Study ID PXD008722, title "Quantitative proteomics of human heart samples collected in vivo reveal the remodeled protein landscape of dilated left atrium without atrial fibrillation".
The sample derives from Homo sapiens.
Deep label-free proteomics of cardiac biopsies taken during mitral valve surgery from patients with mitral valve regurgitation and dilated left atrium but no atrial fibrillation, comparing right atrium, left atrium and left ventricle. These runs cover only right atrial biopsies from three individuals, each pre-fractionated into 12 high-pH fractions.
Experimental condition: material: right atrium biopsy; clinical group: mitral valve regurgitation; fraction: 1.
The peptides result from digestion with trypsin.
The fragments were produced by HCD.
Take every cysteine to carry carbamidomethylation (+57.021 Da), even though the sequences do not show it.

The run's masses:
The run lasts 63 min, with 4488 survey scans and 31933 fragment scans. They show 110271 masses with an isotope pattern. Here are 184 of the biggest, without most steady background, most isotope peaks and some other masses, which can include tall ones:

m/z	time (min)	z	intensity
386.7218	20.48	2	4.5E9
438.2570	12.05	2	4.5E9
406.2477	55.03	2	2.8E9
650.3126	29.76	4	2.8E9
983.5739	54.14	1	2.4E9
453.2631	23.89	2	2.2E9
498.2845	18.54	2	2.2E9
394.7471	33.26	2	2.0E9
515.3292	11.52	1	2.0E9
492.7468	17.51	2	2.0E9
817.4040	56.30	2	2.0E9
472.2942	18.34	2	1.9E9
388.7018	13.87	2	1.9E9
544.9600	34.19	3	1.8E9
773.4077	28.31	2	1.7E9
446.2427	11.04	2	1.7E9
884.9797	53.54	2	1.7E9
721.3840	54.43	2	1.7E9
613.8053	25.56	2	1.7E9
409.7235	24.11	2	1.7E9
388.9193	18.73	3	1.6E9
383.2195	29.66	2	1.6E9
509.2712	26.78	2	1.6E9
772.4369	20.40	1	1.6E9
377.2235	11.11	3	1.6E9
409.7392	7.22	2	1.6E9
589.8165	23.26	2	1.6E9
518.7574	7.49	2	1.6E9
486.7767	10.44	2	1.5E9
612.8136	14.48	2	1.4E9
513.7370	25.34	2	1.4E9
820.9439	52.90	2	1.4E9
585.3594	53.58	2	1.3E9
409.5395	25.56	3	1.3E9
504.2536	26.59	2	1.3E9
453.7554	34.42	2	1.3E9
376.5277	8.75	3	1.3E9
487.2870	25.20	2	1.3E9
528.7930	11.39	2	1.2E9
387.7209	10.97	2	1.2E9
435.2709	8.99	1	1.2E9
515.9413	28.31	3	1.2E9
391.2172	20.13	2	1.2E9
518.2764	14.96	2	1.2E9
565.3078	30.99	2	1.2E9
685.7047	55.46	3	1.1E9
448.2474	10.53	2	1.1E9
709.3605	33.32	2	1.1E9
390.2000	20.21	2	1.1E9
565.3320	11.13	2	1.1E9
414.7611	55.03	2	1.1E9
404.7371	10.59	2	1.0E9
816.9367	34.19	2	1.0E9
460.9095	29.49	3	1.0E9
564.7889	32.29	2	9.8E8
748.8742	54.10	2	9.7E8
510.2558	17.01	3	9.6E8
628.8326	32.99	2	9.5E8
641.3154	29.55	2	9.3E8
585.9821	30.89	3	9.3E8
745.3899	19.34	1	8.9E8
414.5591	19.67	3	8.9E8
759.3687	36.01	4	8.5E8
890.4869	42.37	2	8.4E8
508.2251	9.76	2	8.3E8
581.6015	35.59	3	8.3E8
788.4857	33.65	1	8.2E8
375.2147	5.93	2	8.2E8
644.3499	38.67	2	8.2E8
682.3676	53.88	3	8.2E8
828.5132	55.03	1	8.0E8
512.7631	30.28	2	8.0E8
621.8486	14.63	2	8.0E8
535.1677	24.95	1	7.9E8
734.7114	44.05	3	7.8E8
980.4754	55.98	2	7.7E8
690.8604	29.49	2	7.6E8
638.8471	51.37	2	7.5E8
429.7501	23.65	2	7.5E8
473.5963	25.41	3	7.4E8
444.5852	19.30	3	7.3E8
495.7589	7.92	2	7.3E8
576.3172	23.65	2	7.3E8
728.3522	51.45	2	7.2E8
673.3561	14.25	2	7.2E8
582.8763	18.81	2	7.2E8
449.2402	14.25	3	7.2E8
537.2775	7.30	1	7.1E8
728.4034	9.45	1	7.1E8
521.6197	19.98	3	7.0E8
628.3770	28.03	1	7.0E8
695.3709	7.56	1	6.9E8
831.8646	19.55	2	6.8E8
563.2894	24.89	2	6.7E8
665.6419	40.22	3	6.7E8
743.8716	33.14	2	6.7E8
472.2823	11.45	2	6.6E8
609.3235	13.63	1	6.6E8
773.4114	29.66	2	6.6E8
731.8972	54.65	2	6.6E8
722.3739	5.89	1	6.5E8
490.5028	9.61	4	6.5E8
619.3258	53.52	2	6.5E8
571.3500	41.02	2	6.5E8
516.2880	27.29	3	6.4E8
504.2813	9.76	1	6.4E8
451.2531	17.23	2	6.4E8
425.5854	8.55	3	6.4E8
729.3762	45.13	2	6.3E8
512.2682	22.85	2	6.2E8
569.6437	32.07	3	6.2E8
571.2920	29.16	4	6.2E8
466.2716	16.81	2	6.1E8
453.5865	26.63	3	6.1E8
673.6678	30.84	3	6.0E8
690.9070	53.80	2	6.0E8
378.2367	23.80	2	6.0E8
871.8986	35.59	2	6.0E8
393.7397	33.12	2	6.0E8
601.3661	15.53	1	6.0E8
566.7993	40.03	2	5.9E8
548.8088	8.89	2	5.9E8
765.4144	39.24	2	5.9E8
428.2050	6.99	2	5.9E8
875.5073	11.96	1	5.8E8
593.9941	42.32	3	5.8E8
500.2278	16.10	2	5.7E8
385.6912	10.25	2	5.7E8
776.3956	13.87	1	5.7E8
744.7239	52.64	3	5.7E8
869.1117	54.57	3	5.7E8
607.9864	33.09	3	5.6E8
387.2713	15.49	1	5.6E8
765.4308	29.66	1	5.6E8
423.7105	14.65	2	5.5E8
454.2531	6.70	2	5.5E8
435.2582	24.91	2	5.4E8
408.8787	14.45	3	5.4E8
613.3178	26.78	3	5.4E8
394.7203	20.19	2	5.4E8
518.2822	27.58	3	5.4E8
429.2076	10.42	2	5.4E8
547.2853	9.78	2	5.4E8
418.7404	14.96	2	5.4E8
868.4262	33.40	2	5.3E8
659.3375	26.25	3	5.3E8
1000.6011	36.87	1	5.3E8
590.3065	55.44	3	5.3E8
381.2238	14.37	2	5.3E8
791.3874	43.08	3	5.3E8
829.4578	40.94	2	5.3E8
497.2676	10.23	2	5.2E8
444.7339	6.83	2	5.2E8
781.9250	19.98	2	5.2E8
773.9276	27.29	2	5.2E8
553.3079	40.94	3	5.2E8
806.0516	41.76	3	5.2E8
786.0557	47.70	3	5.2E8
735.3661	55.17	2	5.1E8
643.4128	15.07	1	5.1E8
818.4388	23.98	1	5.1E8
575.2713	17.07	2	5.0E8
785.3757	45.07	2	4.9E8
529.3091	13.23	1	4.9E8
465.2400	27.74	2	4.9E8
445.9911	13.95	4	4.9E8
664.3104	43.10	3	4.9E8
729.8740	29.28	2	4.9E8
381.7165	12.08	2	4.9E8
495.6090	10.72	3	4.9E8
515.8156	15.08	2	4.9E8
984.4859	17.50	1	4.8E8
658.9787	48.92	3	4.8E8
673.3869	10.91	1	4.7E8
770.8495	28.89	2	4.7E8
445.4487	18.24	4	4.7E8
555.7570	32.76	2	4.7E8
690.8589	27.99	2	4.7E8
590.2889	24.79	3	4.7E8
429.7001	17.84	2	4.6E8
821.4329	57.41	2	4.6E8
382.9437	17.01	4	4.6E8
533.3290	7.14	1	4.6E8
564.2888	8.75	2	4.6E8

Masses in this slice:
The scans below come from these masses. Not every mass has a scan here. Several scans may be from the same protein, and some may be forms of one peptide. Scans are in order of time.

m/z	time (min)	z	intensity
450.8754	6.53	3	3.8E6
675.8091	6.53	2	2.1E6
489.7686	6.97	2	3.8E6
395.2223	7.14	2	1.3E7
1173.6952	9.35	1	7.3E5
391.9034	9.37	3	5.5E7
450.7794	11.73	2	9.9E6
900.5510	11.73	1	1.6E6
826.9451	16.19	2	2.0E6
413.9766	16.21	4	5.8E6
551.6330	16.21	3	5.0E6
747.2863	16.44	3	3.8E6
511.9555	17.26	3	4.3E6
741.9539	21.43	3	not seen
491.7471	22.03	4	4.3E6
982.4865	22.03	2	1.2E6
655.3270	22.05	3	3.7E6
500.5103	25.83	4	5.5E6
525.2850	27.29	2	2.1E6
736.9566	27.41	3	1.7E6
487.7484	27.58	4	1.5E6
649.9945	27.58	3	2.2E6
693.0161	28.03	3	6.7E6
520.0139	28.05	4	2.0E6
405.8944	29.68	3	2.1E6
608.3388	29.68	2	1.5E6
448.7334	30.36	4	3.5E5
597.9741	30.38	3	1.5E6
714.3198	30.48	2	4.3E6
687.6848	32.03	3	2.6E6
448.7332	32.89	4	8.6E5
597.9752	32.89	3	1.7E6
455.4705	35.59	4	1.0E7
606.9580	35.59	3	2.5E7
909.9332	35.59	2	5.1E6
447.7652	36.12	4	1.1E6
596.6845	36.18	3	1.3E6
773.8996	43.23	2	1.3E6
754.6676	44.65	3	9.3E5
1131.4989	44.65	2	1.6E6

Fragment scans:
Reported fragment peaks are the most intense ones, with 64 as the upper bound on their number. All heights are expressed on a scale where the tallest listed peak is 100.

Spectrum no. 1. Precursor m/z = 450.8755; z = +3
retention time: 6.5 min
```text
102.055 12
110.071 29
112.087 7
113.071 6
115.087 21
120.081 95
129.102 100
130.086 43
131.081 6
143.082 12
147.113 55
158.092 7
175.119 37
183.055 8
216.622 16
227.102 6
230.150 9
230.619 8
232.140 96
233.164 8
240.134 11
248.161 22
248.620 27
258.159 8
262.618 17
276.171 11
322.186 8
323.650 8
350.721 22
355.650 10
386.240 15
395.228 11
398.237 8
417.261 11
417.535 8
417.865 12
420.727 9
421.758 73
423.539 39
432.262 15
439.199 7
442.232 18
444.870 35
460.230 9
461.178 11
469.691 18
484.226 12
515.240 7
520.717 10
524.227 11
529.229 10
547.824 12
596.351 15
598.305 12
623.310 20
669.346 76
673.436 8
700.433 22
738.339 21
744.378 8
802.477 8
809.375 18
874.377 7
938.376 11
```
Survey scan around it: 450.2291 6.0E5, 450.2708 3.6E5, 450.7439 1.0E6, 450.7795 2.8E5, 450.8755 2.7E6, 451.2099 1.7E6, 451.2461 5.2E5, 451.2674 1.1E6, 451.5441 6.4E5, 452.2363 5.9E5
Peptide call: EKM[Oxidation]HADNNFTK
Certainty: confident, 99%
Source protein: Coiled-coil domain-containing protein 141 (CCDC141, Q6ZP82)
Explained peaks: 102.055: a1, 110.071: immonium H, 120.081: immonium F, 129.102: y1-H2O, 130.086: y1-NH3, 147.113: y1, 230.150: a2, 240.134: b2-H2O, 248.161: y2, 262.618: b4-H2O²⁺, 355.650: b6-H2O²⁺, 395.228: y3, 444.870: prec-H2O³⁺, 469.691: b8-H2O²⁺, 524.227: b4-H2O, 623.310: y5, 738.339: y6, 809.375: y7, 938.376: b8-H2O

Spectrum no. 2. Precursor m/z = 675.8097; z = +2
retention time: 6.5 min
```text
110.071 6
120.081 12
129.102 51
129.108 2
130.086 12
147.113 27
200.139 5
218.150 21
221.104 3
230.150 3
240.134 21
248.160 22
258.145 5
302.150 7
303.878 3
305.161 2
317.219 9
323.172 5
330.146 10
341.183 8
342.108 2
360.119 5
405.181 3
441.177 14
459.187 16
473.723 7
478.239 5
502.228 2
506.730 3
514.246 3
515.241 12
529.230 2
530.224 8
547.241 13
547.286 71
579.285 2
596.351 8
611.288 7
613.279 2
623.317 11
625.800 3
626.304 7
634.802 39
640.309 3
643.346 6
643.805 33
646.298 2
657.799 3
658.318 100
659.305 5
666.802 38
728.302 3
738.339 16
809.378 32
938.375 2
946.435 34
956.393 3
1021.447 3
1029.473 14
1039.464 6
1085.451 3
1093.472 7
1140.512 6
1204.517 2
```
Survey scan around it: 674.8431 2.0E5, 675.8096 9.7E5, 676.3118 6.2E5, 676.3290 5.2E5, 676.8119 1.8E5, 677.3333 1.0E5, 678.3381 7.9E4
Same neutral mass as scan 1, in a different charge state and at about the same time. The peaks in common include that scan's y1, y2, y5, y6 and y7.
Peptide call: EKM[Oxidation]HADNNFTK
Certainty: confident, 99%
Source protein: Coiled-coil domain-containing protein 141 (CCDC141, Q6ZP82)
Explained peaks: 110.071: immonium H, 120.081: immonium F, 129.102: y1-H2O, 130.086: y1-NH3, 147.113: y1, 230.150: a2, 240.134: b2-H2O, 248.160: y2, 258.145: b2, 341.183: b3-CH4SO, 405.181: b3, 473.723: y8²⁺, 478.239: b4-CH4SO, 515.241: y9-CH4SO²⁺, 547.241: y9²⁺, 579.285: y10-CH4SO²⁺, 611.288: y10²⁺, 613.279: b5, 623.317: y5, 643.805: prec-CH4SO²⁺, 666.802: prec-H2O²⁺, 728.302: b6, 738.339: y6, 809.378: y7, 938.375: b8-H2O, 946.435: y8, 956.393: b8, 1029.473: y9-CH4SO, 1039.464: b9-CH4SO, 1085.451: b9-H2O, 1093.472: y9, 1140.512: b10-CH4SO, 1204.517: b10

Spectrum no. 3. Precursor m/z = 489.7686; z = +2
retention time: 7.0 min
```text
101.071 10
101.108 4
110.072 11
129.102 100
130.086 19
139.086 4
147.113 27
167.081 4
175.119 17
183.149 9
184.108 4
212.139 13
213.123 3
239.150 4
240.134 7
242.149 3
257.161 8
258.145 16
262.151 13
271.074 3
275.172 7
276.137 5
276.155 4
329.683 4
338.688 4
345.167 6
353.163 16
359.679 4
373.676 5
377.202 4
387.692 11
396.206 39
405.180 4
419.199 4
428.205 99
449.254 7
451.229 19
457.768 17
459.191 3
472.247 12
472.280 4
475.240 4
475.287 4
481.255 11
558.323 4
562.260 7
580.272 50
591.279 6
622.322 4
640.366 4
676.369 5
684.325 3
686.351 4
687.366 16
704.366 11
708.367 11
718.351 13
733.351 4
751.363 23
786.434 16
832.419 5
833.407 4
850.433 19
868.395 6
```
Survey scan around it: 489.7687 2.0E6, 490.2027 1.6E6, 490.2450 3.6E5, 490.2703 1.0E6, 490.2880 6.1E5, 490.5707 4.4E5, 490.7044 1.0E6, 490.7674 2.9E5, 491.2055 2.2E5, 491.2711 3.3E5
Peptide call: KVEM[Oxidation]SIQK
Certainty: confident, 99%
Source protein: Coiled-coil domain-containing protein 141 (CCDC141, Q6ZP82)
Explained peaks: 101.071: immonium Q, 101.108: a1, 129.102: y1-H2O, 130.086: y1-NH3, 147.113: y1, 257.161: y2-H2O, 258.145: y2-NH3, 275.172: y2, 457.768: prec-CH4SO²⁺, 475.287: y4, 481.255: prec-NH3²⁺, 558.323: y5-CH4SO, 591.279: b5, 622.322: y5, 640.366: b6-CH4SO, 676.369: a6, 686.351: b6-H2O, 687.366: y6-CH4SO, 704.366: b6, 733.351: y6-H2O, 751.363: y6, 786.434: y7-CH4SO, 832.419: b7, 833.407: y7-NH3, 850.433: y7

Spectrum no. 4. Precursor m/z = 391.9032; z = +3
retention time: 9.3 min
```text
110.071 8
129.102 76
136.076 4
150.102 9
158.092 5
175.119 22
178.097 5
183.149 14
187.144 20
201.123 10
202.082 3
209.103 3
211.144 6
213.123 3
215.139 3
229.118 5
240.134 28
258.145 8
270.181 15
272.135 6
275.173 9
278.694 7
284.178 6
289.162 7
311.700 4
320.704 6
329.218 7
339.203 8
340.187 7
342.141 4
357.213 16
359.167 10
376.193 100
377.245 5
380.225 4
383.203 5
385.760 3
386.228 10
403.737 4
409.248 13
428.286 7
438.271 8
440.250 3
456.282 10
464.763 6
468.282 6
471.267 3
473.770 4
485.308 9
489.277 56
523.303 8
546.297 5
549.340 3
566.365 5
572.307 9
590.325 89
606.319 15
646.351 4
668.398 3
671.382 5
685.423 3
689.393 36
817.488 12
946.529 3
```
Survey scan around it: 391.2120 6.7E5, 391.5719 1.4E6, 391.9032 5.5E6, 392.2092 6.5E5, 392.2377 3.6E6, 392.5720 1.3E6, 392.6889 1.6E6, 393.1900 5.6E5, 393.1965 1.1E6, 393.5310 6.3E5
Peptide call: KVEKVTISNR
Certainty: confident, 99%
Source protein: Heat shock protein HSP 90-beta (HSP90AB1, P08238) (or a close relative)
Explained peaks: 158.092: y1-NH3, 175.119: y1, 187.144: int TI-CO, 201.123: int VT, 202.082: int SN, 211.144: b2-NH3, 215.139: int TI, 229.118: int VE, 240.134: int EK-H2O, 258.145: int EK, 272.135: y2-NH3, 284.178: b5-NH3²⁺, 289.162: y2, 329.218: a3, 339.203: b3-H2O, 340.187: b3-NH3, 357.213: b3, 359.167: y3-NH3, 376.193: y3, 386.228: prec-NH3³⁺, 409.248: y7²⁺, 456.282: int VEKV, 464.763: y8-H2O²⁺, 468.282: b4-NH3, 471.267: y4-H2O, 473.770: y8²⁺, 485.308: b4, 489.277: y4, 523.303: y9²⁺, 566.365: b5-H2O, 590.325: y5, 668.398: b6-NH3, 671.382: y6-H2O, 685.423: b6, 689.393: y6, 817.488: y7, 946.529: y8

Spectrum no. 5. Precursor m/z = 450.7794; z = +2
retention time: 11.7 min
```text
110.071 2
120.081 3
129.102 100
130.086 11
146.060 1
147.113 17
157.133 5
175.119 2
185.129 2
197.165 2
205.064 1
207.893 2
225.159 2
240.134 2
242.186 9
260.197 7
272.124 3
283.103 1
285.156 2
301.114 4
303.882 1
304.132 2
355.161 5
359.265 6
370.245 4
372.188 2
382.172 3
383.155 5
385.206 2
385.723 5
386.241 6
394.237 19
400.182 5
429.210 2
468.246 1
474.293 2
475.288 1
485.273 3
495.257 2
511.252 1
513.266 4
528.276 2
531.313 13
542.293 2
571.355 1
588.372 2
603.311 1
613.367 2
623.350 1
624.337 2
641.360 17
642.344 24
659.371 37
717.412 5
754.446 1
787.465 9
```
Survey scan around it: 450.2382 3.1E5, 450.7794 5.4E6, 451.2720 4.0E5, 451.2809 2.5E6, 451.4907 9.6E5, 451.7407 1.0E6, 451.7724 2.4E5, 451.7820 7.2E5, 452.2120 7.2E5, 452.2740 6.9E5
Peptide call: LKQGDVLK
Certainty: confident, 99%
Source protein: Coiled-coil domain-containing protein 141 (CCDC141, Q6ZP82)
Explained peaks: 129.102: y1-H2O, 130.086: y1-NH3, 147.113: y1, 225.159: b2-NH3, 242.186: b2, 260.197: y2, 272.124: int GDV, 301.114: int QGD, 359.265: y3, 370.245: b3, 385.206: int GDVL, 385.723: y7-NH3²⁺, 394.237: y7²⁺, 400.182: int QGDV, 429.210: int KQGD, 474.293: y4, 531.313: y5, 542.293: b5, 613.367: a6, 623.350: b6-H2O, 624.337: b6-NH3, 641.360: b6, 642.344: y6-NH3, 659.371: y6, 754.446: b7, 787.465: y7

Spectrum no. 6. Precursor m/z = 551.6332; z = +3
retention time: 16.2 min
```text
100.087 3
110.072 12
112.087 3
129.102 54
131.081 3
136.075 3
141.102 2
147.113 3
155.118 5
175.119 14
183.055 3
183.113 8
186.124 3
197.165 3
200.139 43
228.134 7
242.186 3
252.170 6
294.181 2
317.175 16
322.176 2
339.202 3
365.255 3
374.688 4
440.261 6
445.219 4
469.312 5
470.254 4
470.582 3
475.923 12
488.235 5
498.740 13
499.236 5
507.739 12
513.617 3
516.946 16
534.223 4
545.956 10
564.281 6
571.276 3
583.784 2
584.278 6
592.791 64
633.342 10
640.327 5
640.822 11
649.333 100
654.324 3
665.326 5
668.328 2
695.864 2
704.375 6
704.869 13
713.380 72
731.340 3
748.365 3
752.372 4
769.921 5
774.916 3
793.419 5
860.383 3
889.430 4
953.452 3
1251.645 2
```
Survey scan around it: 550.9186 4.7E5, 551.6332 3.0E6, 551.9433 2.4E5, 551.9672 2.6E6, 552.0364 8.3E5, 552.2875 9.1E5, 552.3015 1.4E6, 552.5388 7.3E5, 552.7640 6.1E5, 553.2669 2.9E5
Peptide call: NLKLGIHEDSTNRR
Certainty: confident, 99%
Source protein: Heat shock protein HSP 90-beta (HSP90AB1, P08238)
Explained peaks: 110.072: immonium H, 112.087: immonium R-NH3, 175.119: y1, 200.139: a2, 228.134: b2, 242.186: int LK, 317.175: y5²⁺, 339.202: b3-NH3, 374.688: y6²⁺, 469.312: b4, 475.923: y12³⁺, 507.739: y8²⁺, 513.617: y13³⁺, 545.956: prec-NH3³⁺, 564.281: y9²⁺, 583.784: y10-H2O²⁺, 584.278: y10-NH3²⁺, 592.791: y10²⁺, 633.342: y5, 640.327: y11-H2O²⁺, 640.822: y11-NH3²⁺, 649.333: y11²⁺, 704.375: y12-H2O²⁺, 704.869: y12-NH3²⁺, 713.380: y12²⁺, 731.340: y6-NH3, 748.365: y6, 769.921: y13²⁺, 860.383: y7-NH3

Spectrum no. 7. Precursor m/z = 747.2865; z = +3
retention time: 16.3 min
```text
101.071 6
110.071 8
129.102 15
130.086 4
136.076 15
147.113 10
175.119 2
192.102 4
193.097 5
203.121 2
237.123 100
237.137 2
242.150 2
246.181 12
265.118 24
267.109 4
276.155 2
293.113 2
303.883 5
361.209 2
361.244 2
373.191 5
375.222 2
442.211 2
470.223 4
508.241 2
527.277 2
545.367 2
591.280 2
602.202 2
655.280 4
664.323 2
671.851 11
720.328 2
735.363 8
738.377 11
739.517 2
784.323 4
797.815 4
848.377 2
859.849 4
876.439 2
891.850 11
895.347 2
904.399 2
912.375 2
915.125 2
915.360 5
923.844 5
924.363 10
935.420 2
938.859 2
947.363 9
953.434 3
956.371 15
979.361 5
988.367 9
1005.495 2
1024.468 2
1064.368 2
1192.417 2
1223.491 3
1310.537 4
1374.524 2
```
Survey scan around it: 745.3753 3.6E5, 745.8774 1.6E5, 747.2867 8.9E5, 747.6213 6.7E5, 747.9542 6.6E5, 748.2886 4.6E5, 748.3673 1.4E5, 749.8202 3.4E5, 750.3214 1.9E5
Peptide call: TYEGM[Oxidation]MHSSCQQEMM[Dioxidation]DVK
Certainty: tentative, 40%
Lower-ranked matches: TYEGM[Oxidation]MHSSCQQEM[Dioxidation]MDVK - doubtful, 30%; TYEGMM[Oxidation]HSSCQQEM[Dioxidation]MDVK - doubtful, 20%
The doubt is over which residue is modified.
Source protein: Acyl-protein thioesterase 1 (LYPLA1, O75608)
Explained peaks (best match): 101.071: immonium Q, 110.071: immonium H, 129.102: y1-H2O, 130.086: y1-NH3, 136.076: immonium Y, 147.113: y1, 237.123: a2, 246.181: y2, 265.118: b2, 293.113: int YE, 361.209: y3, 655.280: y5, 784.323: y6, 891.850: y15-CH4SO²⁺, 895.347: y14²⁺, 912.375: y7, 923.844: y15²⁺, 956.371: y16-CH4SO²⁺, 979.361: y16-H2O²⁺, 988.367: y16²⁺, 1374.524: y11

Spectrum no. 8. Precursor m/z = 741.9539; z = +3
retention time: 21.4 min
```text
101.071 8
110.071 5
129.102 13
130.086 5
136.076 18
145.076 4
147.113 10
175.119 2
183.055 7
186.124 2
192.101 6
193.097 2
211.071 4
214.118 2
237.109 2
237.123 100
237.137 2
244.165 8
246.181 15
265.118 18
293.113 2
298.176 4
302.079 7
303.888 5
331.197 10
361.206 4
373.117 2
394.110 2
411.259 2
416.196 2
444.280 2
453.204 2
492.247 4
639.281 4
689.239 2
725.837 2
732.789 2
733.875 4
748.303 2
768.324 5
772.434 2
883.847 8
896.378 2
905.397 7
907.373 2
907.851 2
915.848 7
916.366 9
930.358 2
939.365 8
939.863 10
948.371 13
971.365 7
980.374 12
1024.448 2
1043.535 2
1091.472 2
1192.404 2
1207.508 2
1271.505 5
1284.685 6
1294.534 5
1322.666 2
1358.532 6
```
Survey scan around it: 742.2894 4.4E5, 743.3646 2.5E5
Peptide call: TYEGM[Oxidation]MHSSCQQEM[Oxidation]MDVK
Certainty: tentative, 60%
Lower-ranked matches: TYEGMM[Oxidation]HSSCQQEM[Oxidation]MDVK - doubtful, 35%
The doubt is over which residue is modified.
Source protein: Acyl-protein thioesterase 1 (LYPLA1, O75608)
Explained peaks (best match): 101.071: immonium Q, 110.071: immonium H, 129.102: y1-H2O, 130.086: y1-NH3, 136.076: immonium Y, 147.113: y1, 237.123: a2, 246.181: y2, 265.118: b2, 293.113: int YE, 361.206: y3, 394.110: int M[Oxidation]MD, 492.247: y4, 639.281: y5, 748.303: y12²⁺, 768.324: y6, 883.847: y15-CH4SO²⁺, 896.378: y7, 915.848: y15²⁺, 948.371: y16-CH4SO²⁺, 971.365: y16-H2O²⁺, 980.374: y16²⁺, 1024.448: y8, 1207.508: y10-CH4SO, 1271.505: y10, 1294.534: y11-CH4SO, 1358.532: y11

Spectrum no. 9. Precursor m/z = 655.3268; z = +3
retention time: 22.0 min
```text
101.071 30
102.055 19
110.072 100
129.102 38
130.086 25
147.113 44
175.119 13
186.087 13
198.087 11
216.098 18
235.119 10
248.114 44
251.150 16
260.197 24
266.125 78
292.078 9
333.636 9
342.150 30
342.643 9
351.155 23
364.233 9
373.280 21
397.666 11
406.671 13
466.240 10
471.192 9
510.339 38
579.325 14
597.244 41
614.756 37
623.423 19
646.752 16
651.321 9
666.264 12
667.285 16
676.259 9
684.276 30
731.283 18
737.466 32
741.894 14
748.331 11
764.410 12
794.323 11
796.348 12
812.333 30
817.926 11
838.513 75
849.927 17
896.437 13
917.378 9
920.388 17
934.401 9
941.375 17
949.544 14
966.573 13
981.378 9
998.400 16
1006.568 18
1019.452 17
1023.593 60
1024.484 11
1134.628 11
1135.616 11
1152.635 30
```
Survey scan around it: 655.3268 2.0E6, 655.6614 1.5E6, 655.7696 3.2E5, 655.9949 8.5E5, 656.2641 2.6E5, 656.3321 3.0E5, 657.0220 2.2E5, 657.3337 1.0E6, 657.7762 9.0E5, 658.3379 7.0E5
Peptide call: GAHPSM[Oxidation]SQEGQTNLHLLK
Certainty: confident, 99%
Source protein: Isoform 6 of Titin (TTN, Q8WZ42-6)
Explained peaks: 101.071: a2, 102.055: immonium E, 110.072: immonium H, 129.102: y1-H2O, 130.086: y1-NH3, 147.113: y1, 186.087: int GQ, 198.087: int SQ-H2O, 216.098: int SQ, 235.119: int HP, 248.114: b3-H2O, 251.150: int LH, 260.197: y2, 266.125: b3, 333.636: b7-H2O²⁺, 342.643: b7²⁺, 364.233: int LHL, 373.280: y3, 397.666: b8-H2O²⁺, 406.671: b8²⁺, 466.240: int TNLH, 471.192: b9²⁺, 510.339: y4, 597.244: b6, 623.423: y5, 666.264: b7-H2O, 676.259: int PSM[Oxidation]SQE, 684.276: b7, 737.466: y6, 748.331: b8-CH4SO, 794.323: b8-H2O, 796.348: b15²⁺, 812.333: b8, 817.926: y15-CH4SO²⁺, 838.513: y7, 849.927: y15²⁺, 934.401: b10-CH4SO, 941.375: b9, 949.544: y8-NH3, 966.573: y8, 981.378: b10-NH3, 998.400: b10, 1006.568: y9-NH3, 1023.593: y9, 1134.628: y10-H2O, 1135.616: y10-NH3, 1152.635: y10

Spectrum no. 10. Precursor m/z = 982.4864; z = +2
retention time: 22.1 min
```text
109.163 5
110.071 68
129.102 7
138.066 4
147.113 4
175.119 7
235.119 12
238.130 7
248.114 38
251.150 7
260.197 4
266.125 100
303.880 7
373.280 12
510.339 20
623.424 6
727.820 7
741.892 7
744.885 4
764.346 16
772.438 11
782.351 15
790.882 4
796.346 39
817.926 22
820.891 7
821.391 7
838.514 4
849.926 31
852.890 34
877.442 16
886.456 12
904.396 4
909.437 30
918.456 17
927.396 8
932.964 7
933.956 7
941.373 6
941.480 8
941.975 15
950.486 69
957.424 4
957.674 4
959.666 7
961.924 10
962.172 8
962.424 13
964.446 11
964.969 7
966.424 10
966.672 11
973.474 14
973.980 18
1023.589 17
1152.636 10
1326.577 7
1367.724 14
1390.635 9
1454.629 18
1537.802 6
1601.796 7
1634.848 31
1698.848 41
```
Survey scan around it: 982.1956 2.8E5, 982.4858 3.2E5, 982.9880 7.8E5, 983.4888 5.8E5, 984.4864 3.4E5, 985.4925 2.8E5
The same neutral mass as scan 9, at another charge and at about the same time. Shared peaks include scan 9's y2, y3, y4, y5, y7, y9, y10 and y15²⁺.
Peptide call: GAHPSM[Oxidation]SQEGQTNLHLLK
Certainty: confident, 99%
Source protein: Isoform 6 of Titin (TTN, Q8WZ42-6)
Explained peaks: 110.071: immonium H, 129.102: y1-H2O, 147.113: y1, 235.119: int HP, 238.130: a3, 248.114: b3-H2O, 251.150: int LH, 260.197: y2, 266.125: b3, 373.280: y3, 510.339: y4, 623.424: y5, 727.820: b14²⁺, 796.346: b15²⁺, 817.926: y15-CH4SO²⁺, 838.514: y7, 849.926: y15²⁺, 852.890: b16²⁺, 886.456: y16-CH4SO²⁺, 909.437: b17²⁺, 918.456: y16²⁺, 941.373: b9, 950.486: prec-CH4SO²⁺, 973.474: prec-H2O²⁺, 973.980: prec-NH3²⁺, 1023.589: y9, 1152.636: y10, 1367.724: y12, 1390.635: b14-CH4SO, 1454.629: b14, 1537.802: y14-CH4SO, 1601.796: y14, 1634.848: y15-CH4SO, 1698.848: y15

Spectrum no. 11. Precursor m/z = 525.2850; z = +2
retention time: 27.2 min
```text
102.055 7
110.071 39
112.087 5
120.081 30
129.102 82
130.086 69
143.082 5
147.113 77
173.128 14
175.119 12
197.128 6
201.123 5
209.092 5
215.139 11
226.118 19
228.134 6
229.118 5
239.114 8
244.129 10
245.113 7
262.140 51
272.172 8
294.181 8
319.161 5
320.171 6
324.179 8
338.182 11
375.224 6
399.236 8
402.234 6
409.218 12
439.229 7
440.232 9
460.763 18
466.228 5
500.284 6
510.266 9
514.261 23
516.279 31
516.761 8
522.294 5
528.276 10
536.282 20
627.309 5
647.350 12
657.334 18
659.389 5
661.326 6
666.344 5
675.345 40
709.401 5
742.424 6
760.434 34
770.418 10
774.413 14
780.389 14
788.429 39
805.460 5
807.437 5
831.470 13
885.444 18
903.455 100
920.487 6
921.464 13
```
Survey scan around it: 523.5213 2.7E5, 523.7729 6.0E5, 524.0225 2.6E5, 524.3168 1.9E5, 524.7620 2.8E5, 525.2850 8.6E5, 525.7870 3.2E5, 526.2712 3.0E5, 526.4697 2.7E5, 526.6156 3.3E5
Peptide call: ELREFLDK
Certainty: confident, 99%
Source protein: Vacuolar protein sorting-associated protein 33A (VPS33A, Q96AX1)
Explained peaks: 102.055: a1, 112.087: immonium R-NH3, 120.081: immonium F, 129.102: y1-H2O, 130.086: y1-NH3, 147.113: y1, 201.123: int LD-CO, 215.139: a2, 229.118: int LD, 244.129: y2-H2O, 245.113: y2-NH3, 262.140: y2, 375.224: y3, 399.236: b3, 460.763: y7²⁺, 500.284: a4, 510.266: b4-H2O, 516.279: prec-H2O²⁺, 522.294: y4, 528.276: b4, 647.350: a5, 657.334: b5-H2O, 675.345: b5, 760.434: a6, 770.418: b6-H2O, 788.429: b6, 807.437: y6, 885.444: b7-H2O, 903.455: b7

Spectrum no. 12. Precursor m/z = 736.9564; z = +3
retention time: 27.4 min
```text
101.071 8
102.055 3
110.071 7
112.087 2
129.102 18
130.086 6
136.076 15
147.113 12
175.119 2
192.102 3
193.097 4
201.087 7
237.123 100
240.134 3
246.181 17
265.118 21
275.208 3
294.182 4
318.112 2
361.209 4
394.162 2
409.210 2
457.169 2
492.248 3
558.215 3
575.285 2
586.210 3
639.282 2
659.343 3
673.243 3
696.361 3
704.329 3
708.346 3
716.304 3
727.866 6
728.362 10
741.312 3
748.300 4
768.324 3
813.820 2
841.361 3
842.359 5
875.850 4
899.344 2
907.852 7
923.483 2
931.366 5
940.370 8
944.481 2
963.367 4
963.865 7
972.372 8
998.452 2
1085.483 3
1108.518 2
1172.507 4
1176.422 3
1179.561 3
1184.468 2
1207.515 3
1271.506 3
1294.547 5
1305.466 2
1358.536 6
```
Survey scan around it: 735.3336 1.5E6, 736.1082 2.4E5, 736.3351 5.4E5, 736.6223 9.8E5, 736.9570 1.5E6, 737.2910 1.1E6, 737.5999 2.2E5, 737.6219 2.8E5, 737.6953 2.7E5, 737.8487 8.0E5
Peptide call: TYEGMMHSSCQQEM[Oxidation]MDVK selected as M+1
Certainty: fairly confident, 95%
Source protein: Acyl-protein thioesterase 1 (LYPLA1, O75608)
Explained peaks: 101.071: immonium Q, 102.055: immonium E, 110.071: immonium H, 129.102: y1-H2O, 130.086: y1-NH3, 136.076: immonium Y, 147.113: y1, 237.123: a2, 246.181: y2, 265.118: b2, 318.112: int EGM, 361.209: y3, 394.162: b3, 457.169: int GMMH, 492.248: y4, 575.285: y5-CH4SO, 639.282: y5, 704.329: y6-CH4SO, 716.304: y12-CH4SO²⁺, 748.300: y12²⁺, 768.324: y6, 813.820: y13²⁺, 875.850: y15-CH4SO²⁺, 899.344: y15-NH3²⁺, 907.852: y15²⁺, 940.370: y16-CH4SO²⁺, 963.367: y16-H2O²⁺, 963.865: y16-NH3²⁺, 972.372: y16²⁺, 1184.468: y9, 1271.506: y10, 1358.536: y11

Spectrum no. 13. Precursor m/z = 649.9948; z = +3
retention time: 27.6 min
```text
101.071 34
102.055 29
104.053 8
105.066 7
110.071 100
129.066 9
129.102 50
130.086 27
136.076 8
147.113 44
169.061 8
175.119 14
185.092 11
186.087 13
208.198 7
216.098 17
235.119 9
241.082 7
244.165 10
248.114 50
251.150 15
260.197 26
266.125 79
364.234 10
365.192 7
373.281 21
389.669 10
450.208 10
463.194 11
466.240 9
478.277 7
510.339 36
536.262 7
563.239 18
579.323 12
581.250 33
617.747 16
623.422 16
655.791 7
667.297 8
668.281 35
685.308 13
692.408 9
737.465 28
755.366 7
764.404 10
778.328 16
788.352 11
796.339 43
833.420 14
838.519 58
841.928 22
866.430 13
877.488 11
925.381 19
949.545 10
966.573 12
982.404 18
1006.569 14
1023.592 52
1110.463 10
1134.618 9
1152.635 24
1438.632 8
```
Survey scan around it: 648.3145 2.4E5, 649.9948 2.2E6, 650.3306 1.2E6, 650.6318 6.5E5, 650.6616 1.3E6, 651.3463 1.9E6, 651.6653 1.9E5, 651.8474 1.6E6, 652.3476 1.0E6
Relative to scan 10, this peptide measures about 16.00 Da lighter. The peaks in common include scan 10's y1, y2, y3, y4, y5, y7, y9 and y10. Shifted by that mass, divided by the ion's charge: that scan's b9 to 925.381, b14 to 1438.632, b15²⁺ to 788.352, y15²⁺ to 841.928.
Peptide call: GAHPSMSQEGQTNLHLLK
Certainty: confident, 99%
Source protein: Isoform 6 of Titin (TTN, Q8WZ42-6)
Explained peaks: 101.071: a2, 102.055: immonium E, 104.053: immonium M, 110.071: immonium H, 129.066: b2, 129.102: y1-H2O, 130.086: y1-NH3, 147.113: y1, 185.092: int PS, 186.087: int GQ, 216.098: int SQ, 235.119: int HP, 248.114: b3-H2O, 251.150: int LH, 260.197: y2, 266.125: b3, 364.234: int LHL, 365.192: int NLH, 373.281: y3, 389.669: b8-H2O²⁺, 450.208: b5, 463.194: b9²⁺, 466.240: int TNLH, 478.277: int NLHL, 510.339: y4, 563.239: b6-H2O, 581.250: b6, 623.422: y5, 668.281: b7, 737.465: y6, 778.328: b8-H2O, 788.352: b15²⁺, 796.339: b8, 833.420: y15-NH3²⁺, 838.519: y7, 841.928: y15²⁺, 925.381: b9, 949.545: y8-NH3, 966.573: y8, 982.404: b10, 1006.569: y9-NH3, 1023.592: y9, 1110.463: b11, 1134.618: y10-H2O, 1152.635: y10, 1438.632: b14

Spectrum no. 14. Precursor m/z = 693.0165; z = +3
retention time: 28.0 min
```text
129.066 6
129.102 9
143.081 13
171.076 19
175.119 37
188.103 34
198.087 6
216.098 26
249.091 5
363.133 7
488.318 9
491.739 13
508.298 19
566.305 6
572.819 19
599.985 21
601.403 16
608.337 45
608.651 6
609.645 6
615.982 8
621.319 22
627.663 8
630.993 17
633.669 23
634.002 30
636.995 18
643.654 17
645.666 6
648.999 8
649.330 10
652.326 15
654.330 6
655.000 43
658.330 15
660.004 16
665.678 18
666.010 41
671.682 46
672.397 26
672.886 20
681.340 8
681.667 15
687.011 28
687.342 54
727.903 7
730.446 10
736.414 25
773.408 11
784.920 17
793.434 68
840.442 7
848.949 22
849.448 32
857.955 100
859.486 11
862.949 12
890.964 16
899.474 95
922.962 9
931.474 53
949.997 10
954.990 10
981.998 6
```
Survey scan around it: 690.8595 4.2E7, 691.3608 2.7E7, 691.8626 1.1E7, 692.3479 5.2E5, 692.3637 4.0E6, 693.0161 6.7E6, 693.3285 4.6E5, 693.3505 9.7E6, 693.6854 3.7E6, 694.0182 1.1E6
Peptide call: NTM[Oxidation]ENQKAEREELSLLR
Certainty: confident, 99%
Source protein: Coiled-coil domain-containing protein 141 (CCDC141, Q6ZP82)
Explained peaks: 175.119: y1, 188.103: a2, 198.087: b2-H2O, 216.098: b2, 249.091: int TM[Oxidation], 363.133: b3, 488.318: y4, 508.298: y8²⁺, 572.819: y9²⁺, 601.403: y5, 608.337: y10²⁺, 621.319: y15³⁺, 655.000: y16³⁺, 671.682: prec-CH4SO³⁺, 687.011: prec-H2O³⁺, 687.342: prec-NH3³⁺, 727.903: y12-NH3²⁺, 730.446: y6, 736.414: y12²⁺, 784.920: y13-NH3²⁺, 793.434: y13²⁺, 848.949: y14-H2O²⁺, 849.448: y14-NH3²⁺, 857.955: y14²⁺, 859.486: y7, 899.474: y15-CH4SO²⁺, 922.962: y15-NH3²⁺, 931.474: y15²⁺, 949.997: y16-CH4SO²⁺, 981.998: y16²⁺

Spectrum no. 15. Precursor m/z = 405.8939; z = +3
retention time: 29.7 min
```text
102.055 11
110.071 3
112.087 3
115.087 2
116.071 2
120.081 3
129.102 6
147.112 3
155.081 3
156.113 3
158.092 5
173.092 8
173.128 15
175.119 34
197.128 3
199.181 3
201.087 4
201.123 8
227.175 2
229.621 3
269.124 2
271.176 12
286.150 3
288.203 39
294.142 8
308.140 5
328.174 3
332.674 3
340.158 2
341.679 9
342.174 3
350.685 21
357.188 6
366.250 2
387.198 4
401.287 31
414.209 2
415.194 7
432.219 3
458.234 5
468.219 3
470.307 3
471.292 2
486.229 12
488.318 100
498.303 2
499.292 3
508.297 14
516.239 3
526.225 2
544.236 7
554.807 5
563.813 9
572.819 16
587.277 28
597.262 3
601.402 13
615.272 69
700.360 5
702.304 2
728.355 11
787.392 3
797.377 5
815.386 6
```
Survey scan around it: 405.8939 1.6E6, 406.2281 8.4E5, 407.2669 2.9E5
Against scan 14, the neutral mass is about 861.37 Da lighter. The peaks in common include scan 14's y1, y4, y5, y8²⁺ and y9²⁺.
Peptide call: AEREELSLLR
Certainty: confident, 99%
Source protein: Coiled-coil domain-containing protein 141 (CCDC141, Q6ZP82)
Explained peaks: 102.055: immonium E, 112.087: immonium R-NH3, 158.092: y1-NH3, 173.092: a2, 173.128: int LS-CO, 175.119: y1, 199.181: int LL-CO, 201.087: b2, 201.123: int LS, 227.175: int LL, 271.176: y2-NH3, 286.150: int ER, 288.203: y2, 308.140: b5²⁺, 340.158: b3-NH3, 357.188: b3, 401.287: y3, 415.194: int ERE, 458.234: a4, 468.219: b4-H2O, 470.307: y4-H2O, 471.292: y4-NH3, 486.229: b4, 488.318: y4, 499.292: y8-H2O²⁺, 508.297: y8²⁺, 544.236: int EREE, 563.813: y9-H2O²⁺, 572.819: y9²⁺, 587.277: a5, 597.262: b5-H2O, 601.402: y5, 615.272: b5, 700.360: a6, 728.355: b6, 787.392: a7, 797.377: b7-H2O, 815.386: b7

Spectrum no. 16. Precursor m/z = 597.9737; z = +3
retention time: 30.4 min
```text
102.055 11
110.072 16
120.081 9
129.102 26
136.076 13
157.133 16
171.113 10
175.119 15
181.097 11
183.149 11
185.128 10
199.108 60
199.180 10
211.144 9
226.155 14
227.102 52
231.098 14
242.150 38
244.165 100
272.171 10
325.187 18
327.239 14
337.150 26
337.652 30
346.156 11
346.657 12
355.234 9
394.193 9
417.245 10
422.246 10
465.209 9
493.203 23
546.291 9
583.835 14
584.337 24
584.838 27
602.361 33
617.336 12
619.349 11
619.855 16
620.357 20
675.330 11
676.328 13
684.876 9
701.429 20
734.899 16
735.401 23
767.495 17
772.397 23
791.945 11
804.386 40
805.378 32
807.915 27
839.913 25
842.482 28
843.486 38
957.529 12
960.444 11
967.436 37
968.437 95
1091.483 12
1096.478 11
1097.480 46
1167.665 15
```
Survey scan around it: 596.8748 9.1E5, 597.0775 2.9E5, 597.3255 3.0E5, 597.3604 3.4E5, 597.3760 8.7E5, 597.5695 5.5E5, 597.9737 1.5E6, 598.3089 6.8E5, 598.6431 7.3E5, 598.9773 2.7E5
Peptide call: LAEM[Oxidation]DRDLMVGKLER
Certainty: fairly confident, 85%
Lower-ranked matches: LAEMDRDLM[Oxidation]VGKLER - doubtful, 5%
The doubt is over which residue is modified.
Source protein: Protein LZIC (LZIC, Q8WZA0)
Explained peaks (best match): 102.055: immonium E, 157.133: a2, 175.119: y1, 185.128: b2, 417.245: y3, 602.361: y5, 701.429: y6, 807.915: y14-CH4SO²⁺, 839.913: y14²⁺, 960.444: b8, 1091.483: b9

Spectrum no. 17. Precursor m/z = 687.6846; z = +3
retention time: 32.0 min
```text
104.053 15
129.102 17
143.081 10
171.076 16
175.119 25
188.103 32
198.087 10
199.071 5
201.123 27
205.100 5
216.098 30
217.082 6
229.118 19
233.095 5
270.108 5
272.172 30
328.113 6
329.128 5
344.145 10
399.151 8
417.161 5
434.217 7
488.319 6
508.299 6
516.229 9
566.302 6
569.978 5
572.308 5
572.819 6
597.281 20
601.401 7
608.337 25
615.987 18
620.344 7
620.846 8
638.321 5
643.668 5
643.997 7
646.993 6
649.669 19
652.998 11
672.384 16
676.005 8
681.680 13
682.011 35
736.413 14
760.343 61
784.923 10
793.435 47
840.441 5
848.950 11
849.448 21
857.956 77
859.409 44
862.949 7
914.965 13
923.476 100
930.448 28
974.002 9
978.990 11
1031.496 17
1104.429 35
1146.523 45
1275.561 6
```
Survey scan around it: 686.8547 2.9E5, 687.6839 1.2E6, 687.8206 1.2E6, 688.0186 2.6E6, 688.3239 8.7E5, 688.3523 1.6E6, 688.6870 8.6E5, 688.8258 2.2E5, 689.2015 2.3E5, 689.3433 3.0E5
Compared with scan 14, this peptide measures about 16.00 Da lighter. Shared peaks include that scan's y4, y5, y8²⁺, y9²⁺, y10²⁺, y12²⁺, y13²⁺ and y14²⁺. Moved by the same mass, divided by the ion's charge: that scan's y15²⁺ to 923.476, y15³⁺ to 615.987, y16²⁺ to 974.002, y16³⁺ to 649.669.
Peptide call: NTMENQKAEREELSLLR
Certainty: confident, 99%
Source protein: Coiled-coil domain-containing protein 141 (CCDC141, Q6ZP82)
Explained peaks: 104.053: immonium M, 175.119: y1, 188.103: a2, 198.087: b2-H2O, 199.071: b2-NH3, 201.123: int LS, 205.100: int TM-CO, 216.098: b2, 233.095: int TM, 329.128: b3-H2O, 488.319: y4, 508.299: y8²⁺, 572.308: y14³⁺, 572.819: y9²⁺, 601.401: y5, 608.337: y10²⁺, 615.987: y15³⁺, 649.669: y16³⁺, 672.384: y11²⁺, 681.680: prec-H2O³⁺, 682.011: prec-NH3³⁺, 736.413: y12²⁺, 784.923: y13-NH3²⁺, 793.435: y13²⁺, 848.950: y14-H2O²⁺, 849.448: y14-NH3²⁺, 857.956: y14²⁺, 914.965: y15-NH3²⁺, 923.476: y15²⁺, 974.002: y16²⁺

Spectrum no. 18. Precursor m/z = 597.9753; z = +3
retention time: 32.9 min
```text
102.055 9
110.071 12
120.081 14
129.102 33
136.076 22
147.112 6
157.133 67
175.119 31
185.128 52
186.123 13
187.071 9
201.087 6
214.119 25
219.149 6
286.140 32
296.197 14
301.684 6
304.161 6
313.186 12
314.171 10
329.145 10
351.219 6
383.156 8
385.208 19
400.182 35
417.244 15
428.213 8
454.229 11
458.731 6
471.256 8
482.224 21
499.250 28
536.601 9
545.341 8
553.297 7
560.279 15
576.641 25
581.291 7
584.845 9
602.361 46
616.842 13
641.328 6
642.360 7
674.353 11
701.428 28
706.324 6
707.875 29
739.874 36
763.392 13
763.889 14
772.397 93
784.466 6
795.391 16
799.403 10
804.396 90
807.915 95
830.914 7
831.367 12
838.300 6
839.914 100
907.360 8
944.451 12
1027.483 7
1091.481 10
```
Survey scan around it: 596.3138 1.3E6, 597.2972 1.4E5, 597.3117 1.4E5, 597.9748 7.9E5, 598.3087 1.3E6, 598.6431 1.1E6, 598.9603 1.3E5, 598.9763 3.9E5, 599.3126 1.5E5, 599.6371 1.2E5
Same precursor as scan 16, but 2 min later. A modification may sit on another residue here, which would move the fragments between the two sites. Shared peaks include that scan's b2, b9, y1, y3, y5, y6 and y14²⁺.
Peptide call: LAEMDRDLM[Oxidation]VGKLER
Certainty: confident, 99%
Source protein: Protein LZIC (LZIC, Q8WZA0)
Explained peaks: 102.055: immonium E, 157.133: a2, 175.119: y1, 185.128: b2, 186.123: int GK, 201.087: int AE, 301.684: y5²⁺, 304.161: y2, 314.171: b3, 351.219: y6²⁺, 417.244: y3, 536.601: y13³⁺, 545.341: y4, 560.279: y14³⁺, 576.641: prec-CH4SO³⁺, 584.845: y10-CH4SO²⁺, 602.361: y5, 616.842: y10²⁺, 642.360: y11-CH4SO²⁺, 674.353: y11²⁺, 701.428: y6, 707.875: y12-CH4SO²⁺, 739.874: y12²⁺, 772.397: y13-CH4SO²⁺, 784.466: y7-CH4SO, 795.391: y13-H2O²⁺, 804.396: y13²⁺, 807.915: y14-CH4SO²⁺, 830.914: y14-H2O²⁺, 831.367: b7, 839.914: y14²⁺, 944.451: b8, 1027.483: b9-CH4SO, 1091.481: b9

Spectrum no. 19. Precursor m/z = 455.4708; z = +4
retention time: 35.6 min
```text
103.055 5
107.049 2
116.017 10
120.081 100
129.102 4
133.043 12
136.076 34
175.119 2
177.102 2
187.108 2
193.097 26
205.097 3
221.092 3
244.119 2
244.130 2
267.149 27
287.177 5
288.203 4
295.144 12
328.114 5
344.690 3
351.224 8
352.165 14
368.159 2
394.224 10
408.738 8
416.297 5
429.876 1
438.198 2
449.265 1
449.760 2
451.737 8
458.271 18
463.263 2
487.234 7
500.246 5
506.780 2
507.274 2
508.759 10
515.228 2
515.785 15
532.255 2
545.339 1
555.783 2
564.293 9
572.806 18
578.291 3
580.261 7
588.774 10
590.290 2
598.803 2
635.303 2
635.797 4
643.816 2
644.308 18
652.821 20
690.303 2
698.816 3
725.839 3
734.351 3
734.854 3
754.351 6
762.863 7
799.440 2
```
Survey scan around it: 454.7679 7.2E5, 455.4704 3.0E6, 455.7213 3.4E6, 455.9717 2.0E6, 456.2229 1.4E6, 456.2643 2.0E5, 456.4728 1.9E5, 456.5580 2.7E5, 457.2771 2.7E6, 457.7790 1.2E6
Peptide call: FFGYCNDVDRELRK
Certainty: confident, 99%
Source protein: COX assembly mitochondrial protein 2 homolog (CMC2, Q9NRP2)
Explained peaks: 120.081: immonium F, 129.102: y1-H2O, 133.043: immonium C(cam), 136.076: immonium Y, 177.102: int FG-CO, 193.097: int GY-CO, 205.097: int FG, 221.092: int GY, 267.149: a2, 295.144: b2, 351.224: y5²⁺, 352.165: b3, 368.159: int FGY, 408.738: y6²⁺, 416.297: y3, 449.265: y7-H2O²⁺, 449.760: y7-NH3²⁺, 458.271: y7²⁺, 487.234: a4, 500.246: int VDRE, 506.780: y8-H2O²⁺, 507.274: y8-NH3²⁺, 515.228: b4, 515.785: y8²⁺, 545.339: y4, 564.293: y9-NH3²⁺, 572.806: y9²⁺, 643.816: y10-H2O²⁺, 644.308: y10-NH3²⁺, 652.821: y10²⁺, 725.839: y11-NH3²⁺, 734.351: y11²⁺, 734.854: y11²⁺ isotope, 754.351: y12-NH3²⁺, 762.863: y12²⁺, 799.440: y6-NH3

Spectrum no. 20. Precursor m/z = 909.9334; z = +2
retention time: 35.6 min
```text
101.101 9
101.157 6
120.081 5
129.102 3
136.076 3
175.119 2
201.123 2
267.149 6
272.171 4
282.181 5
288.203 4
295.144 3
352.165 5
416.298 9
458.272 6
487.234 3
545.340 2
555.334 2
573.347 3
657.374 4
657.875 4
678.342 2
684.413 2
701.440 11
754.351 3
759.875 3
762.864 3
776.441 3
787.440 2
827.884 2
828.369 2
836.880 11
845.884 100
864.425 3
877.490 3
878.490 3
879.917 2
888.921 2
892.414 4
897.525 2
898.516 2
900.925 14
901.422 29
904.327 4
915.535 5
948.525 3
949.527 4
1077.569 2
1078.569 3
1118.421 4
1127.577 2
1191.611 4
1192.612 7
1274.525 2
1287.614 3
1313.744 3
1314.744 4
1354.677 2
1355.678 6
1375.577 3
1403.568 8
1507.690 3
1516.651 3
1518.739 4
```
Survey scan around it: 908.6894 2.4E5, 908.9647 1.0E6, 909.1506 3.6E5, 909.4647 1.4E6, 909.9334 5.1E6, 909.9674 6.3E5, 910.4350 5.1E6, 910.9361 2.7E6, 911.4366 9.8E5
The same neutral mass as scan 19, at another charge and at about the same time. Shared peaks include that scan's b2, b3, y3, y4, y7²⁺ and y12²⁺.
Peptide call: FFGYCNDVDRELRK
Certainty: confident, 99%
Source protein: COX assembly mitochondrial protein 2 homolog (CMC2, Q9NRP2)
Explained peaks: 120.081: immonium F, 129.102: y1-H2O, 136.076: immonium Y, 267.149: a2, 295.144: b2, 352.165: b3, 416.298: y3, 458.272: y7²⁺, 545.340: y4, 555.334: int RELR, 684.413: y5-NH3, 701.440: y5, 754.351: y12-NH3²⁺, 762.864: y12²⁺, 828.369: b13-NH3²⁺, 836.880: b13²⁺, 897.525: y7-H2O, 898.516: y7-NH3, 900.925: prec-H2O²⁺, 901.422: prec-NH3²⁺, 904.327: b7, 915.535: y7, 1118.421: b9, 1127.577: y9-NH3, 1274.525: b10, 1287.614: y10-NH3, 1375.577: a11, 1403.568: b11, 1507.690: y12-NH3, 1516.651: b12
Likely also present: ISVYYNEATGGKYVPR, charge 2, m/z 908.97; its peaks: 175.119: y1, 201.123: b2, 272.171: y2, 776.441: y7, 877.490: y8, 948.525: y9, 1077.569: y10, 1191.611: y11, 1354.677: y12

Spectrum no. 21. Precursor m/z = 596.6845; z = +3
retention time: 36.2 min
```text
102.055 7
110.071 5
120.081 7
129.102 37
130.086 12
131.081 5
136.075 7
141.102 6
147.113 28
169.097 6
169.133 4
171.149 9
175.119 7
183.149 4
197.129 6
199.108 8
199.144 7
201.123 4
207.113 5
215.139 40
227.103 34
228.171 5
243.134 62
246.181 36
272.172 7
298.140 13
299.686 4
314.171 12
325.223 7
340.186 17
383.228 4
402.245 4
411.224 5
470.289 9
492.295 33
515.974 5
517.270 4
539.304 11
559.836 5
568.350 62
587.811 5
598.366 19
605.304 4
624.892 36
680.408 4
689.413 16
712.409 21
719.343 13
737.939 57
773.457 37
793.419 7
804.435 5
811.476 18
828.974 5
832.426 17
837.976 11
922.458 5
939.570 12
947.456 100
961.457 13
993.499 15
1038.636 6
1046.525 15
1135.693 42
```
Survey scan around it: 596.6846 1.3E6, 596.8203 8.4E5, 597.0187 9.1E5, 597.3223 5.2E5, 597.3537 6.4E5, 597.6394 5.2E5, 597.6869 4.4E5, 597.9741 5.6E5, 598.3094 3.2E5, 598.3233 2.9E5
Peptide call: LEAPELPVKVNPTKPR
Certainty: confident, 99%
Source protein: Selenoprotein H (SELENOH, Q8IZQ5)
Explained peaks: 102.055: immonium E, 141.102: int AP-CO, 169.097: int AP, 169.133: int PV-CO, 175.119: y1, 197.129: int PV, 199.108: int PT, 215.139: a2, 227.103: int PE, 228.171: int VK, 243.134: b2, 272.172: y2, 298.140: int EAP, 299.686: y5²⁺, 314.171: b3, 325.223: int PVK, 340.186: int PEL, 383.228: a4, 411.224: b4, 470.289: y8²⁺, 492.295: y13³⁺, 515.974: y14³⁺, 559.836: y10-NH3²⁺, 568.350: y10²⁺, 598.366: y5, 624.892: y11²⁺, 680.408: y12-H2O²⁺, 689.413: y12²⁺, 712.409: y6, 737.939: y13²⁺, 773.457: y14²⁺, 811.476: y7, 828.974: y15-H2O²⁺, 837.976: y15²⁺, 939.570: y8, 1038.636: y9, 1135.693: y10
Likely also present: DRFSVNLDVK, charge 2, m/z 596.82; its peaks: 147.113: y1, 246.181: y2, 605.304: b5, 719.343: b6, 832.426: b7, 947.456: b8, 1046.525: b9

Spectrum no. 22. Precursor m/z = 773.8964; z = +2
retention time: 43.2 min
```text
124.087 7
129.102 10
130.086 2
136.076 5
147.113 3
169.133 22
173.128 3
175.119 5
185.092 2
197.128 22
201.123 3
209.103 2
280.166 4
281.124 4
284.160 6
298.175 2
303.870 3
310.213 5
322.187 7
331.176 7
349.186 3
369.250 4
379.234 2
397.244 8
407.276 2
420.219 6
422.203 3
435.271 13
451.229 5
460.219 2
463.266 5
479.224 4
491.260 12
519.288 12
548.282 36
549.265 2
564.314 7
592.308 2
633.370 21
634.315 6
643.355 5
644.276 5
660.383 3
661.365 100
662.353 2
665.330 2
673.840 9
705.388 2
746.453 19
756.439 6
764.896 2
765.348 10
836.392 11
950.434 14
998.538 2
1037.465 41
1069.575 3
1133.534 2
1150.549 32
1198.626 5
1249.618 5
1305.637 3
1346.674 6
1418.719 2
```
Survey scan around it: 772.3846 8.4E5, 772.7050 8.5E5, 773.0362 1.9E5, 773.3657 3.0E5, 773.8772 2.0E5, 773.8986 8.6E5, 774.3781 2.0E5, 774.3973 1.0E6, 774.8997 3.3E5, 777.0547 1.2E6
Peptide call: ISPVLSNAMDVGSTR
Certainty: confident, 99%
Source protein: Coiled-coil domain-containing protein 141 (CCDC141, Q6ZP82)
Explained peaks: 173.128: a2, 175.119: y1, 201.123: b2, 280.166: b3-H2O, 284.160: int SPV, 298.175: b3, 310.213: int PVL, 369.250: a4, 379.234: b4-H2O, 397.244: b4, 420.219: y4, 519.288: y5, 634.315: y6, 665.330: y13-NH3²⁺, 673.840: y13²⁺, 764.896: prec-H2O²⁺, 765.348: y7, 836.392: y8, 950.434: y9, 1037.465: y10, 1133.534: y11-NH3, 1150.549: y11, 1249.618: y12, 1346.674: y13

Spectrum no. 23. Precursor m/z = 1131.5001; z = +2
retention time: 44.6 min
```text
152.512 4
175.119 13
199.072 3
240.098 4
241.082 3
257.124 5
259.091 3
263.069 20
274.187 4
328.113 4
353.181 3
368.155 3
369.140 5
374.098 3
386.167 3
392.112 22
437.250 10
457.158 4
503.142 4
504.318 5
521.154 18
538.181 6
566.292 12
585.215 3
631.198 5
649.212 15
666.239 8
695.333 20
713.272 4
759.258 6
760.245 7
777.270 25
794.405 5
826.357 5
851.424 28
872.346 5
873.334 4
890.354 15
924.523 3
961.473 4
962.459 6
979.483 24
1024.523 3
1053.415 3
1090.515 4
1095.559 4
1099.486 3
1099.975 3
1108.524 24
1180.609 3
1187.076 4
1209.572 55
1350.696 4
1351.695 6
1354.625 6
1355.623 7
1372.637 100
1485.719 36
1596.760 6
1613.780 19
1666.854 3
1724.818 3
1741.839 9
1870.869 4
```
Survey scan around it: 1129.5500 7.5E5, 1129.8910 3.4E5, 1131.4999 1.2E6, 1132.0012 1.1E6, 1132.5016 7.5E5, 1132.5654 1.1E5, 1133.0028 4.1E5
Peptide call: M[Oxidation]DEEQQIYTEQGVEEYVR
Certainty: confident, 99%
Source protein: Cytosolic 5'-nucleotidase 1A (NT5C1A, Q9BXI3)
Explained peaks: 175.119: y1, 199.072: b2-CH4SO, 241.082: int EE-H2O, 257.124: int QQ, 259.091: int EE, 263.069: b2, 274.187: y2, 328.113: b3-CH4SO, 368.155: int EQQ-H2O, 374.098: b3-H2O, 386.167: int EQQ, 392.112: b3, 437.250: y3, 457.158: b4-CH4SO, 503.142: b4-H2O, 521.154: b4, 566.292: y4, 585.215: b5-CH4SO, 631.198: b5-H2O, 649.212: b5, 695.333: y5, 713.272: b6-CH4SO, 759.258: b6-H2O, 760.245: b6-NH3, 777.270: b6, 794.405: y6, 826.357: b7-CH4SO, 851.424: y7, 872.346: b7-H2O, 873.334: b7-NH3, 890.354: b7, 961.473: y8-H2O, 962.459: y8-NH3, 979.483: y8, 1053.415: b8, 1090.515: y9-H2O, 1108.524: y9, 1209.572: y10, 1354.625: y11-H2O, 1355.623: y11-H2O isotope, 1372.637: y11, 1485.719: y12, 1596.760: y13-NH3, 1613.780: y13, 1724.818: y14-NH3, 1741.839: y14, 1870.869: y15

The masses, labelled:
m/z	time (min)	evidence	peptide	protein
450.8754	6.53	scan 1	EKM[Oxidation]HADNNFTK	CCDC141
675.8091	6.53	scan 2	EKM[Oxidation]HADNNFTK	CCDC141
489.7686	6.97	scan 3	KVEM[Oxidation]SIQK	CCDC141
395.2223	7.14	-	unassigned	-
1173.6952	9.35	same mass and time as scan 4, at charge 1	KVEKVTISNR	HSP90AB1 (or a close relative)
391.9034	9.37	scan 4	KVEKVTISNR	HSP90AB1 (or a close relative)
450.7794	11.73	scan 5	LKQGDVLK	CCDC141
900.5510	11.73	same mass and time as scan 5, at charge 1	LKQGDVLK	CCDC141
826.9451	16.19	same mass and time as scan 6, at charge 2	NLKLGIHEDSTNRR	HSP90AB1
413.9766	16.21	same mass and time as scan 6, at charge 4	NLKLGIHEDSTNRR	HSP90AB1
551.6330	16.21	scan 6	NLKLGIHEDSTNRR	HSP90AB1
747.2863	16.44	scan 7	TYEGM[Oxidation]MHSSCQQEMM[Dioxidation]DVK (site uncertain)	LYPLA1
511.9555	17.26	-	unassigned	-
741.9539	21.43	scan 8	TYEGM[Oxidation]MHSSCQQEM[Oxidation]MDVK (site uncertain)	LYPLA1
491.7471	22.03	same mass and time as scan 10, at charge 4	GAHPSM[Oxidation]SQEGQTNLHLLK	TTN
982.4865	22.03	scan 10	GAHPSM[Oxidation]SQEGQTNLHLLK	TTN
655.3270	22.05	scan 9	GAHPSM[Oxidation]SQEGQTNLHLLK	TTN
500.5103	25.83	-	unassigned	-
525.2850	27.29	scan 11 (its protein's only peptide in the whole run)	ELREFLDK	VPS33A (rests on one peptide)
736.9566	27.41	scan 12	TYEGMMHSSCQQEM[Oxidation]MDVK selected as M+1	LYPLA1
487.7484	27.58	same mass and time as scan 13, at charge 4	GAHPSMSQEGQTNLHLLK	TTN
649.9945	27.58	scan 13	GAHPSMSQEGQTNLHLLK	TTN
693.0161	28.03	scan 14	NTM[Oxidation]ENQKAEREELSLLR	CCDC141
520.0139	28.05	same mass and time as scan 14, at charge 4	NTM[Oxidation]ENQKAEREELSLLR	CCDC141
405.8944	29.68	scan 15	AEREELSLLR	CCDC141
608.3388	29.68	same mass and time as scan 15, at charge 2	AEREELSLLR	CCDC141
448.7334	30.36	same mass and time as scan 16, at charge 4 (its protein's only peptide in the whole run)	LAEM[Oxidation]DRDLMVGKLER (site uncertain)	LZIC (rests on one peptide)
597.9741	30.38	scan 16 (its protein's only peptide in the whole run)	LAEM[Oxidation]DRDLMVGKLER (site uncertain)	LZIC (rests on one peptide)
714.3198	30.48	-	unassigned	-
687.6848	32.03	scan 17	NTMENQKAEREELSLLR	CCDC141
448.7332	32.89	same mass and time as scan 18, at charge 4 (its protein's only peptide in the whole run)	LAEMDRDLM[Oxidation]VGKLER	LZIC (rests on one peptide)
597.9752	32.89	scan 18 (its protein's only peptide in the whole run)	LAEMDRDLM[Oxidation]VGKLER	LZIC (rests on one peptide)
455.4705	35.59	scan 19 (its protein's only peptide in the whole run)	FFGYCNDVDRELRK	CMC2 (rests on one peptide)
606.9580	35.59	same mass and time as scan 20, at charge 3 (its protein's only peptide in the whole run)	FFGYCNDVDRELRK	CMC2 (rests on one peptide)
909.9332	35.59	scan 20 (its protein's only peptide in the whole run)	FFGYCNDVDRELRK	CMC2 (rests on one peptide)
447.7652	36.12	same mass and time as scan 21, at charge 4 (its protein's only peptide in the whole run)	LEAPELPVKVNPTKPR	SELENOH (rests on one peptide)
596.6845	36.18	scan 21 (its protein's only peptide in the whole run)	LEAPELPVKVNPTKPR	SELENOH (rests on one peptide)
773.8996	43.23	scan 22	ISPVLSNAMDVGSTR	CCDC141
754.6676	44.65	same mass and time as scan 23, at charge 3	M[Oxidation]DEEQQIYTEQGVEEYVR	NT5C1A
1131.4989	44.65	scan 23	M[Oxidation]DEEQQIYTEQGVEEYVR	NT5C1A

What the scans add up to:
- Scans 1, 2, 3, 5, 14, 15, 17 and 22: 6 peptides of Coiled-coil domain-containing protein 141 (CCDC141, Q6ZP82). These scans cover residues 469-491, 651-667, 1118-1125 and 1347-1357 of its 1530 residues.
- Scans 4 and 6: 2 peptides of Heat shock protein HSP 90-beta (HSP90AB1, P08238). These scans cover residues 436-449 and 574-583 of its 724 residues. 1 of the peptides could also come from a close relative.